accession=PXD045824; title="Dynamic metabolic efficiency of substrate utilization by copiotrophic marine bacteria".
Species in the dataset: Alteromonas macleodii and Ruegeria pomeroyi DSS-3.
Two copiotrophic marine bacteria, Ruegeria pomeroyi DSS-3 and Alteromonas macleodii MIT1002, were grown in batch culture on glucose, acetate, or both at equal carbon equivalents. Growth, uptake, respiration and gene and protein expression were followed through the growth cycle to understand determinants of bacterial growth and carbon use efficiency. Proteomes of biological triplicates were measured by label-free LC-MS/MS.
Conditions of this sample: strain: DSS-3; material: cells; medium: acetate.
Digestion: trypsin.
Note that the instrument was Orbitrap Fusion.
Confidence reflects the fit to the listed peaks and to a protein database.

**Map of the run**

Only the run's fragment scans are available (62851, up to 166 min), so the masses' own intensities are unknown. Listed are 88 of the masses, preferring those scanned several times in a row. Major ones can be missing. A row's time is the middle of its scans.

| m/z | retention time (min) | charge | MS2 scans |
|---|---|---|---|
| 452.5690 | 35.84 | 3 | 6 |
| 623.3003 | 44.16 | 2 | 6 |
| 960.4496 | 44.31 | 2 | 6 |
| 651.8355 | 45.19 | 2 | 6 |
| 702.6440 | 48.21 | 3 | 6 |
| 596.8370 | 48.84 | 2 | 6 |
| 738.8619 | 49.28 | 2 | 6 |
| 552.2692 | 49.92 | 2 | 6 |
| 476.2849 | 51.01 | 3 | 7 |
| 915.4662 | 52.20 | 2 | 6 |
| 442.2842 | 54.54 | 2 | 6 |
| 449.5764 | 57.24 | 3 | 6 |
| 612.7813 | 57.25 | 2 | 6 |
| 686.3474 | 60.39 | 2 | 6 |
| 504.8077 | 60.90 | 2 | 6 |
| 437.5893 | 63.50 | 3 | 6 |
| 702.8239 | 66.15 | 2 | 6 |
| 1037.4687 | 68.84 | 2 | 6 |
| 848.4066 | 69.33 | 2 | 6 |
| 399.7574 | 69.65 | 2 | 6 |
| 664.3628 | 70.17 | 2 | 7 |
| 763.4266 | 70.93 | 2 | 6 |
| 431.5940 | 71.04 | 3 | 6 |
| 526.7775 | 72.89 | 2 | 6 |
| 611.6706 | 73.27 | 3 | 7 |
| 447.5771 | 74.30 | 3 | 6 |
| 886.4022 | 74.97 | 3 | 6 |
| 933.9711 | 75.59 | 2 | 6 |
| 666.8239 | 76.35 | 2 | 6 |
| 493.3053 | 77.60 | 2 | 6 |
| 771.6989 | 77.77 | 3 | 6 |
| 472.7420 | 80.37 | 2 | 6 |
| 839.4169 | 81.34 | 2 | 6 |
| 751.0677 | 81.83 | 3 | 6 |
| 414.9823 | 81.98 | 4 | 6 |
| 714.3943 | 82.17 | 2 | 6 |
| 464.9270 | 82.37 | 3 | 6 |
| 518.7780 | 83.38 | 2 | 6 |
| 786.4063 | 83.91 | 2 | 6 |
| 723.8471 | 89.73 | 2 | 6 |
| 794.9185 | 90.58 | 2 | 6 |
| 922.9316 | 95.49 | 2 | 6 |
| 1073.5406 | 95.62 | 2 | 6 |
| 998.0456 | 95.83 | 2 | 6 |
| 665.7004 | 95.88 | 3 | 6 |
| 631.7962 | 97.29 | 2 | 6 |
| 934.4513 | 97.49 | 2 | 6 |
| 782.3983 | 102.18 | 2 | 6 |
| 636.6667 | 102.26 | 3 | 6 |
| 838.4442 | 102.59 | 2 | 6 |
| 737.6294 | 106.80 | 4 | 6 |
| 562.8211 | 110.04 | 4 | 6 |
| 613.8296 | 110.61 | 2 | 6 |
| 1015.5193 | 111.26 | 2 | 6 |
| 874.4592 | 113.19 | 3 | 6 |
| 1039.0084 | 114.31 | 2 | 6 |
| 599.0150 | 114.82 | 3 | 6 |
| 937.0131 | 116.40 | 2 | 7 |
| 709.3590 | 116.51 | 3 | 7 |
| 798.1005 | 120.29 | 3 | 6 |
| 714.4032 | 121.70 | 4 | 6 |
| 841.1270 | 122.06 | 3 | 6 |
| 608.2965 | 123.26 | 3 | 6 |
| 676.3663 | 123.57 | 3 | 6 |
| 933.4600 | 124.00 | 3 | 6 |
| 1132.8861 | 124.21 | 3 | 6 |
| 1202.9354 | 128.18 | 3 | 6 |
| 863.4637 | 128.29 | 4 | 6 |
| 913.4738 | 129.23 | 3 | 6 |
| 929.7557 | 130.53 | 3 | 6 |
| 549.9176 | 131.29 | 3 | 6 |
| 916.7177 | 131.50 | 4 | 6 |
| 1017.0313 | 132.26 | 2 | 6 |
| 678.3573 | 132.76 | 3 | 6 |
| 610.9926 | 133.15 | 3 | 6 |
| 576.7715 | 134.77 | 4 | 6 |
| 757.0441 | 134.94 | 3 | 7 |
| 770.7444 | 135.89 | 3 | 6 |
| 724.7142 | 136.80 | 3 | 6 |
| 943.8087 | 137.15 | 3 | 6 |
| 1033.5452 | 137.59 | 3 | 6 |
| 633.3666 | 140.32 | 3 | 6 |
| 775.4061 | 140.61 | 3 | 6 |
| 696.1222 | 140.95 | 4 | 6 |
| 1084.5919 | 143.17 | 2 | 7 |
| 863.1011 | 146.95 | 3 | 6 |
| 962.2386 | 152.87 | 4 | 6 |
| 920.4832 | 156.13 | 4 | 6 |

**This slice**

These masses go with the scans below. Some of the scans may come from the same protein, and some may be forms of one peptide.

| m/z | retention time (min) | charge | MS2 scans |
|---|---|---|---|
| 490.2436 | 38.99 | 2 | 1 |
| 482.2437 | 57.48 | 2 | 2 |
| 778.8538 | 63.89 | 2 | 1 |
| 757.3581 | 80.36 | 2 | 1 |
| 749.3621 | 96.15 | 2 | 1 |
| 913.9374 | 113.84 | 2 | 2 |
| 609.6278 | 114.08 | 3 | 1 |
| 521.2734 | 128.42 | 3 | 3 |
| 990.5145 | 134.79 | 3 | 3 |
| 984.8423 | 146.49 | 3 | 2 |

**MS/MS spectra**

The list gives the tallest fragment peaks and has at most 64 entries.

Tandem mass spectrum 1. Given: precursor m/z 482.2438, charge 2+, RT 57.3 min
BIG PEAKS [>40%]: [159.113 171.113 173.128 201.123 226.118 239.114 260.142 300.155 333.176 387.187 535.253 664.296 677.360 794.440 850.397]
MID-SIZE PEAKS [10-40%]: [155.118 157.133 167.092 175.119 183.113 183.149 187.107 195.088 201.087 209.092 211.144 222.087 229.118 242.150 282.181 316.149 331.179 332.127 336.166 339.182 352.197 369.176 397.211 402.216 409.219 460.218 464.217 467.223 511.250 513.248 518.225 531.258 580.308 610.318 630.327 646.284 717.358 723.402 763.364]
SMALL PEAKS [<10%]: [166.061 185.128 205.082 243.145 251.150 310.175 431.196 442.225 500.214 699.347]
Candidate: ISVEAMKAD, probability 0.99
Protein: Lipid/polyisoprenoid-binding YceI-like domain-containing protein (SPO2279, Q5LR52)
Ions assigned: y2 (205.082) | y3 (333.176) | y4 (464.217) | y5 (535.253) | y6 (664.296) | y7 (763.364) | y8 (850.397) | b2 (201.123) | y3-NH3 (316.149) | y5-NH3 (518.225) | y6-H2O (646.284) | b2-H2O (183.113) | b3-H2O (282.181) | a2 (173.128) | internal VEA (300.155) | internal AMK (331.179) | internal EAM (332.127) | internal SVEA (387.187) | internal AMKA (402.216) | internal VEAM (431.196) | internal EAMK (460.218)
Probable second peptide in the scan: THLGLNKPIYER, 3+, precursor 480.94. Ions: y1 (175.119) | b2 (239.114) | b3 (352.197) | b4 (409.219) | y3 (467.223) | y4 (580.308) | y5 (677.360)

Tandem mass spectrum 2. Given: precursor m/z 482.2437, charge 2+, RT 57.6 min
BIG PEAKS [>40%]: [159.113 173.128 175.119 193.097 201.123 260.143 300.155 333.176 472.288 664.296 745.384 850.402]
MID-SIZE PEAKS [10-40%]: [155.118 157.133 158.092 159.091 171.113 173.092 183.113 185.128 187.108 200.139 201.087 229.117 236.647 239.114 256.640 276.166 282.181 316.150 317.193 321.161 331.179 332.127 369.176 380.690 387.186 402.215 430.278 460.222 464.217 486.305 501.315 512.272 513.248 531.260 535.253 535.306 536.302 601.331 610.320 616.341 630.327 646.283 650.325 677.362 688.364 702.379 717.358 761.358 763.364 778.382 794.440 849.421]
Same precursor as scan 1 and at about the same time. Shared peaks include scan 1's b2, y3, y4, y5, y6, y7 and y8.
Candidate: ISVEAMKAD, probability 0.99
Protein: Lipid/polyisoprenoid-binding YceI-like domain-containing protein (SPO2279, Q5LR52)
Ions assigned: y3 (333.176) | y4 (464.217) | y5 (535.253) | y6 (664.296) | y7 (763.364) | y8 (850.402) | b2 (201.123) | y3-NH3 (316.150) | y6-H2O (646.283) | b2-H2O (183.113) | b3-H2O (282.181) | a2 (173.128) | internal VEA (300.155) | internal AMK (331.179) | internal EAM (332.127) | internal SVEA (387.186) | internal AMKA (402.215) | internal EAMK (460.222)
Probable second peptide in the scan: GYEDALAAR, 2+, precursor 483.24. Ions: y1 (175.119) | y3 (317.193) | y4 (430.278) | y5 (501.315) | y6 (616.341) | y7 (745.384)

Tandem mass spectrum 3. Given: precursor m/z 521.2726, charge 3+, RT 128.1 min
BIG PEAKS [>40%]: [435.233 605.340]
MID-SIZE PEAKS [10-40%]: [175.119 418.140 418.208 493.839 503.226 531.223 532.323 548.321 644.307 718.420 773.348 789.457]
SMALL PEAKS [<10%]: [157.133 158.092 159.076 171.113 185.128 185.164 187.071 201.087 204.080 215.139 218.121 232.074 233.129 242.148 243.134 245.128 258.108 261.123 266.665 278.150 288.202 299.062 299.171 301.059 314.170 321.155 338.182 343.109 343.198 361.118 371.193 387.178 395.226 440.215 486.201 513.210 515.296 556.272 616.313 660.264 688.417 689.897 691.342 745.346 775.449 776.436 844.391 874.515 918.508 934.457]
Candidate: C(cam)AEGILEALGIPYR, probability 0.99
Protein: Serine--tRNA ligase (serS, Q5LR07)
Ions assigned: y1 (175.119) | y2 (338.182) | y3 (435.233) | y3^2+ (218.121) | y4 (548.321) | y5 (605.340) | y6 (718.420) | y7 (789.457) | y8 (918.508) | b2 (232.074) | b3 (361.118) | b4 (418.140) | b5 (531.223) | b6 (644.307) | b7 (773.348) | b8 (844.391) | y1-NH3 (158.092) | y2-NH3 (321.155) | y3-NH3 (418.208) | b3-H2O (343.109) | b5-H2O (513.210) | a2 (204.080) | a5 (503.226) | a6 (616.313) | internal AL-CO (157.133) | internal EG-CO (159.076) | internal GI (171.113) | internal AL (185.128) | internal EG (187.071) | internal AE (201.087) | internal LE-CO (215.139) | internal PY-CO (233.129) | internal ALG (242.148) | internal LE (243.134) | internal AEG (258.108) | internal PY (261.123) | internal LEA (314.170) | internal AEGI (371.193)

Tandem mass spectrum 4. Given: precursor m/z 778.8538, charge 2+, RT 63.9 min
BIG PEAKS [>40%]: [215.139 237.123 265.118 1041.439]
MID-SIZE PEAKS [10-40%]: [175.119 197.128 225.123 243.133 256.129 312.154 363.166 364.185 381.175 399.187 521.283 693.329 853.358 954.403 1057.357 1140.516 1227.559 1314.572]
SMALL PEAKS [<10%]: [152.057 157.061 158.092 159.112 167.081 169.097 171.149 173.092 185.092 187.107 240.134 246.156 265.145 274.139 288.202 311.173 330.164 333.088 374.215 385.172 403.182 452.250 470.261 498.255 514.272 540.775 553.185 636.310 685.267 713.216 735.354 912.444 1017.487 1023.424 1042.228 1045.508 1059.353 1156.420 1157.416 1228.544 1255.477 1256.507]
Candidate: EISSVSTC(cam)GDFQAR, probability 0.99
Protein: Serine--tRNA ligase (serS, Q5LR07)
Ions assigned: y1 (175.119) | y2 (246.156) | y3 (374.215) | y4 (521.283) | y5 (636.310) | y6 (693.329) | y7 (853.358) | y8 (954.403) | y9 (1041.439) | y10 (1140.516) | y12 (1314.572) | b2 (243.133) | b3 (330.164) | y1-NH3 (158.092) | y9-H2O (1023.424) | b2-H2O (225.123) | b3-H2O (312.154) | b4-H2O (399.187) | b5-H2O (498.255) | a2 (215.139) | internal SV-CO (159.112) | internal SV-H2O (169.097) | internal SV (187.107) | internal SSV-H2O (256.129) | internal SSV (274.139) | internal C(cam)GD (333.088)

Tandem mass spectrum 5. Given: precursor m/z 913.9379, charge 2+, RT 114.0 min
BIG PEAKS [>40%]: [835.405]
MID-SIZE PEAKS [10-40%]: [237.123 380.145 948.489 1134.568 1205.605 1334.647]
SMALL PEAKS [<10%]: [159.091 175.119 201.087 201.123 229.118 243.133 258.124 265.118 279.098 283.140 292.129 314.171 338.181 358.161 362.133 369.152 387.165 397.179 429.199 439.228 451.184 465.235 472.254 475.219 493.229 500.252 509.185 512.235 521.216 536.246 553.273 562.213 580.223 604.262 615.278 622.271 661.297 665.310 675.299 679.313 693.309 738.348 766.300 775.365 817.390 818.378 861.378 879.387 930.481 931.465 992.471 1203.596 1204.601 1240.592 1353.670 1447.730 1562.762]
Candidate: TYDIEAWLPGQNTYR, probability 0.99
Protein: Serine--tRNA ligase (serS, Q5LR07)
Ions assigned: y1 (175.119) | y2 (338.181) | y3 (439.228) | y4 (553.273) | y6 (738.348) | y7 (835.405) | y8 (948.489) | y9 (1134.568) | y10 (1205.605) | y11 (1334.647) | y12 (1447.730) | y13 (1562.762) | b2 (265.118) | b3 (380.145) | b4 (493.229) | b5 (622.271) | b6 (693.309) | b7 (879.387) | b8 (992.471) | y4-NH3 (536.246) | y7-H2O (817.390) | y7-NH3 (818.378) | y8-H2O (930.481) | y8-NH3 (931.465) | b3-H2O (362.133) | b4-H2O (475.219) | b5-H2O (604.262) | b6-H2O (675.299) | b7-H2O (861.378) | a2 (237.123) | a4 (465.235) | a6 (665.310) | internal EA (201.087) | internal DI-CO (201.123) | internal DI (229.118) | internal IE (243.133) | internal AW (258.124) | internal YD (279.098) | internal PGQ (283.140) | internal IEA (314.171) | internal DIE (358.161) | internal EAW (387.165) | internal DIEA (429.199) | internal IEAW (500.252) | internal PGQNTY (661.297) | imm W (159.091)

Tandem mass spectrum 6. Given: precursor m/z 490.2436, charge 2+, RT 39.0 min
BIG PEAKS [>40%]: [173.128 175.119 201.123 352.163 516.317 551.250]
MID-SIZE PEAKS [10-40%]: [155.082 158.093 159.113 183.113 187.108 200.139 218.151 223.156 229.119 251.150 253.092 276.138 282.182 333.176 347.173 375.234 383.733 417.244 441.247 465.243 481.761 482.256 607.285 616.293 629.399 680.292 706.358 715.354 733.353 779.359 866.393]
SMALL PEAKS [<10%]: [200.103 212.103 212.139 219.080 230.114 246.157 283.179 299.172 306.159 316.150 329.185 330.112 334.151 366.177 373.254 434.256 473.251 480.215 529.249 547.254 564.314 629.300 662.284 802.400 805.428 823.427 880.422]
Relative to scan 1, this peptide measures about 16.00 Da heavier. The peaks in common include scan 1's b2 and y3. Shifted by that mass: scan 1's y4 to 480.215, y5 to 551.250, y6 to 680.292, y7 to 779.359, y8 to 866.393.
Candidate: ISVEAM(ox)KAD, probability 0.99
Protein: Lipid/polyisoprenoid-binding YceI-like domain-containing protein (SPO2279, Q5LR52)
Ions assigned: y3 (333.176) | y4 (480.215) | y5 (551.250) | y6 (680.292) | y7 (779.359) | y8 (866.393) | b2 (201.123) | y3-NH3 (316.150) | y6-CH4SO (616.293) | y6-H2O (662.284) | b2-H2O (183.113) | b3-H2O (282.182) | b5-H2O (482.256) | b6-H2O (629.300) | a2 (173.128) | internal AM(ox)K (347.173)

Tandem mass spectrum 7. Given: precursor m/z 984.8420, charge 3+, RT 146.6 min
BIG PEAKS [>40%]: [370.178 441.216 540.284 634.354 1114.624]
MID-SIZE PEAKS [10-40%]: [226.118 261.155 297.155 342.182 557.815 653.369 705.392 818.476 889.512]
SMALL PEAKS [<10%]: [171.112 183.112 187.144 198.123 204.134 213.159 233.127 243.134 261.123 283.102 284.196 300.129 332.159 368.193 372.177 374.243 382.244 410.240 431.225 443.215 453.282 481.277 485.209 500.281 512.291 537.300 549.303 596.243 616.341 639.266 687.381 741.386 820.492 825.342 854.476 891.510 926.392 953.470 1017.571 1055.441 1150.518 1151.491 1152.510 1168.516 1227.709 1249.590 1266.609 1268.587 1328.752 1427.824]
Candidate: C(pyrocam)LIAVLENGQNADGSVTLPQALAPYLGGK, probability 0.70 or something else, probability 0.30
Protein: Serine--tRNA ligase (serS, Q5LR07), if the peptide is right
Ions assigned: y2 (204.134) | y3 (261.155) | y4 (374.243) | y5 (537.300) | y6 (634.354) | y7 (705.392) | y8 (818.476) | y9 (889.512) | y10 (1017.571) | y11 (1114.624) | y11^2+ (557.815) | y12 (1227.709) | y13 (1328.752) | y14 (1427.824) | b3 (370.178) | b4 (441.216) | b5 (540.284) | b6 (653.369) | b9 (953.470) | b12 (1266.609) | y11-NH3^2+ (549.303) | b12-NH3 (1249.590) | a3 (342.182) | a5 (512.291) | internal AV (171.112) | internal PQ-CO (198.123) | internal VL (213.159) | internal PQ (226.118) | internal PY-CO (233.127) | internal LE (243.134) | internal PY (261.123) | internal IAV (284.196) | internal PQA (297.155) | internal NGQ (300.129) | internal APY (332.159) | internal LPQA (410.240) | internal PYLG (431.225) | internal PQALA (481.277)

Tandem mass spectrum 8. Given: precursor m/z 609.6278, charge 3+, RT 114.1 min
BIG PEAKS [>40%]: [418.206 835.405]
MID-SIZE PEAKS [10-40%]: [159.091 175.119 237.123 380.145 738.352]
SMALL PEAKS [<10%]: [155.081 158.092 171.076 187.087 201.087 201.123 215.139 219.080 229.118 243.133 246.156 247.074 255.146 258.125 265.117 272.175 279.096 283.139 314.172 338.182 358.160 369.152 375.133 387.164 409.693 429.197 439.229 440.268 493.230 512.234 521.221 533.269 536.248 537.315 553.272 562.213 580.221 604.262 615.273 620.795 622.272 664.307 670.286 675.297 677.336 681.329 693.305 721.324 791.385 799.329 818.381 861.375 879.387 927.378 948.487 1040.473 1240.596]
Same neutral mass as scan 5, at another charge and at about the same time. Shared peaks include scan 5's b7, y1, y2, y3, y4, y6, y7 and y8.
Candidate: TYDIEAWLPGQNTYR, probability 0.99
Protein: Serine--tRNA ligase (serS, Q5LR07)
Ions assigned: y1 (175.119) | y2 (338.182) | y3 (439.229) | y4 (553.272) | y5 (681.329) | y6 (738.352) | y7 (835.405) | y7^2+ (418.206) | y8 (948.487) | b2 (265.117) | b3 (380.145) | b4 (493.230) | b5 (622.272) | b6 (693.305) | b7 (879.387) | y1-NH3 (158.092) | y4-NH3 (536.248) | y5-NH3 (664.307) | y6-NH3 (721.324) | y7-NH3 (818.381) | y7-NH3^2+ (409.693) | b5-H2O (604.262) | b6-H2O (675.297) | b7-H2O (861.375) | a2 (237.123) | internal PG (155.081) | internal EA (201.087) | internal DI-CO (201.123) | internal IE-CO (215.139) | internal DI (229.118) | internal IE (243.133) | internal AW (258.125) | internal YD (279.096) | internal PGQ (283.139) | internal IEA (314.172) | internal DIE (358.160) | internal EAW (387.164) | internal DIEA (429.197) | internal YDIE (521.221) | imm W (159.091)

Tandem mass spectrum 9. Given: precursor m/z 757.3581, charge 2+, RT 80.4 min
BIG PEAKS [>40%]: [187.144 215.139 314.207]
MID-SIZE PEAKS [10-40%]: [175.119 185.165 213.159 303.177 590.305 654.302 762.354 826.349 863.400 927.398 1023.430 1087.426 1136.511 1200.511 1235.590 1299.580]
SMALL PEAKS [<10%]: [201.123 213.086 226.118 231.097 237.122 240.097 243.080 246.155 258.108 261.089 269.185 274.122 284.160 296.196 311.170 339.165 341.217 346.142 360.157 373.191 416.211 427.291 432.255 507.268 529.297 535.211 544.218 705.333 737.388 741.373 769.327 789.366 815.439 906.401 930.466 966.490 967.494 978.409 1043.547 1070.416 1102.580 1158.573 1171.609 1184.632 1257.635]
Candidate: TIVLC(cam)TGDM(ox)GFGAR, probability 0.99
Protein: Serine--tRNA ligase (serS, Q5LR07)
Ions assigned: y1 (175.119) | y2 (246.155) | y3 (303.177) | y5 (507.268) | y6 (654.302) | y7 (769.327) | y8 (826.349) | y9 (927.398) | y10 (1087.426) | y10^2+ (544.218) | y11 (1200.511) | y12 (1299.580) | b2 (215.139) | b3 (314.207) | b4 (427.291) | y6-CH4SO (590.305) | y7-CH4SO (705.333) | y8-CH4SO (762.354) | y9-CH4SO (863.400) | y10-CH4SO (1023.430) | y10-H2O^2+ (535.211) | y11-CH4SO (1136.511) | y12-CH4SO (1235.590) | b3-H2O (296.196) | a2 (187.144) | internal IV-CO (185.165) | internal IV (213.159) | internal LC(cam) (274.122) | internal VLC(cam) (373.191)

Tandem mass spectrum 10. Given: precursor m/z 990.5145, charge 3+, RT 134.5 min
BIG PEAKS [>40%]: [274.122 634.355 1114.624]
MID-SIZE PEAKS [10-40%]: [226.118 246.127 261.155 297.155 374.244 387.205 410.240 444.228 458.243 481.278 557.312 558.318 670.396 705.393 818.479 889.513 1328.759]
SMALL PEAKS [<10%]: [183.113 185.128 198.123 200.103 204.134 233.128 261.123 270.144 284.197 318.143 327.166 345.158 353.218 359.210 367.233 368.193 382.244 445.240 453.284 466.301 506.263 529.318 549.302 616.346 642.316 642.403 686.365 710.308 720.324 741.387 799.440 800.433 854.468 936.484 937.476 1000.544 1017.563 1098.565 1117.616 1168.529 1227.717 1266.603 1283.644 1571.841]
Candidate: C(cam)LIAVLENGQNADGSVTLPQALAPYLGGK, probability 0.99
Protein: Serine--tRNA ligase (serS, Q5LR07)
Ions assigned: y2 (204.134) | y3 (261.155) | y4 (374.244) | y6 (634.355) | y7 (705.393) | y8 (818.479) | y9 (889.513) | y10 (1017.563) | y11 (1114.624) | y12 (1227.717) | y13 (1328.759) | b2 (274.122) | b3 (387.205) | b4 (458.243) | b5 (557.312) | b6 (670.396) | b7 (799.440) | b10 (1098.565) | b12 (1283.644) | y11-NH3^2+ (549.302) | b12-NH3 (1266.603) | a2 (246.127) | a3 (359.210) | a5 (529.318) | a6 (642.403) | internal IA (185.128) | internal PQ-CO (198.123) | internal QA (200.103) | internal PQ (226.118) | internal PY-CO (233.128) | internal PY (261.123) | internal IAV (284.197) | internal PQA (297.155) | internal ALAP (353.218) | internal LPQA (410.240) | internal PQALA (481.278)

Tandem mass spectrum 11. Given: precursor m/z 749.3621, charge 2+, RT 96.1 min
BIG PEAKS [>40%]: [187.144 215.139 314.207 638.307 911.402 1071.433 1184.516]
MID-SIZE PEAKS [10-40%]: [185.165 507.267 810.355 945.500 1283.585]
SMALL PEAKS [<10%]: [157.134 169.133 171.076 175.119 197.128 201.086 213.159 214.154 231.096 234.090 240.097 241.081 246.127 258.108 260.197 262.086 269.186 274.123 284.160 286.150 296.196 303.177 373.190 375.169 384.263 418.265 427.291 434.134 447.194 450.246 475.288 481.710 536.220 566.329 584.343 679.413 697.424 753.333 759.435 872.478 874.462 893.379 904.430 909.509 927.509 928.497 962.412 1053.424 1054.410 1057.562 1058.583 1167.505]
Relative to scan 9, the neutral mass is about 15.99 Da lighter. The peaks in common include scan 9's b2, b3, b4, y1, y3 and y5. Moved by the same mass: that scan's y6 to 638.307, y7 to 753.333, y8 to 810.355, y9 to 911.402, y10 to 1071.433.
Candidate: TIVLC(cam)TGDMGFGAR, probability 0.99
Protein: Serine--tRNA ligase (serS, Q5LR07)
Ions assigned: y1 (175.119) | y3 (303.177) | y4 (450.246) | y5 (507.267) | y6 (638.307) | y7 (753.333) | y8 (810.355) | y9 (911.402) | y10 (1071.433) | y10^2+ (536.220) | y11 (1184.516) | y12 (1283.585) | b2 (215.139) | b3 (314.207) | b4 (427.291) | y3-NH3 (286.150) | y10-H2O (1053.424) | y10-NH3 (1054.410) | b2-H2O (197.128) | b3-H2O (296.196) | a2 (187.144) | internal IV-CO (185.165) | internal IV (213.159) | internal C(cam)T-CO (234.090) | internal LC(cam)-CO (246.127) | internal C(cam)T (262.086) | internal LC(cam) (274.123) | internal VLC(cam) (373.190) | internal LC(cam)T (375.169) | internal C(cam)TGD (434.134)

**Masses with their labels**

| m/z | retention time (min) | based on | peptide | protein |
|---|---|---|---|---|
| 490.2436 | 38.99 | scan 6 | ISVEAM(ox)KAD | Lipid/polyisoprenoid-binding YceI-like domain-containing protein (Q5LR52) |
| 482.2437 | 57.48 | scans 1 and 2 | ISVEAMKAD | Lipid/polyisoprenoid-binding YceI-like domain-containing protein (Q5LR52) |
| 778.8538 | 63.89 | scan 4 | EISSVSTC(cam)GDFQAR | serS |
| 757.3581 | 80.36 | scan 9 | TIVLC(cam)TGDM(ox)GFGAR | serS |
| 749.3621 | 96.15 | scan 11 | TIVLC(cam)TGDMGFGAR | serS |
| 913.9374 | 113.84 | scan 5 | TYDIEAWLPGQNTYR | serS |
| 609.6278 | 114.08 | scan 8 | TYDIEAWLPGQNTYR | serS |
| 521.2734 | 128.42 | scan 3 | C(cam)AEGILEALGIPYR | serS |
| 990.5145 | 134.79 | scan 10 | C(cam)LIAVLENGQNADGSVTLPQALAPYLGGK | serS |
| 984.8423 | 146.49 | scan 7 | C(pyrocam)LIAVLENGQNADGSVTLPQALAPYLGGK (uncertain) | serS, if the peptide is right |

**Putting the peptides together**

- Scans 3, 4, 5, 8, 9, 10 and 11: 5 peptides of Serine--tRNA ligase (serS, Q5LR07). These scans cover residues 305-332, 334-362 and 392-420 of its 430 residues. Scan 7 may belong here too.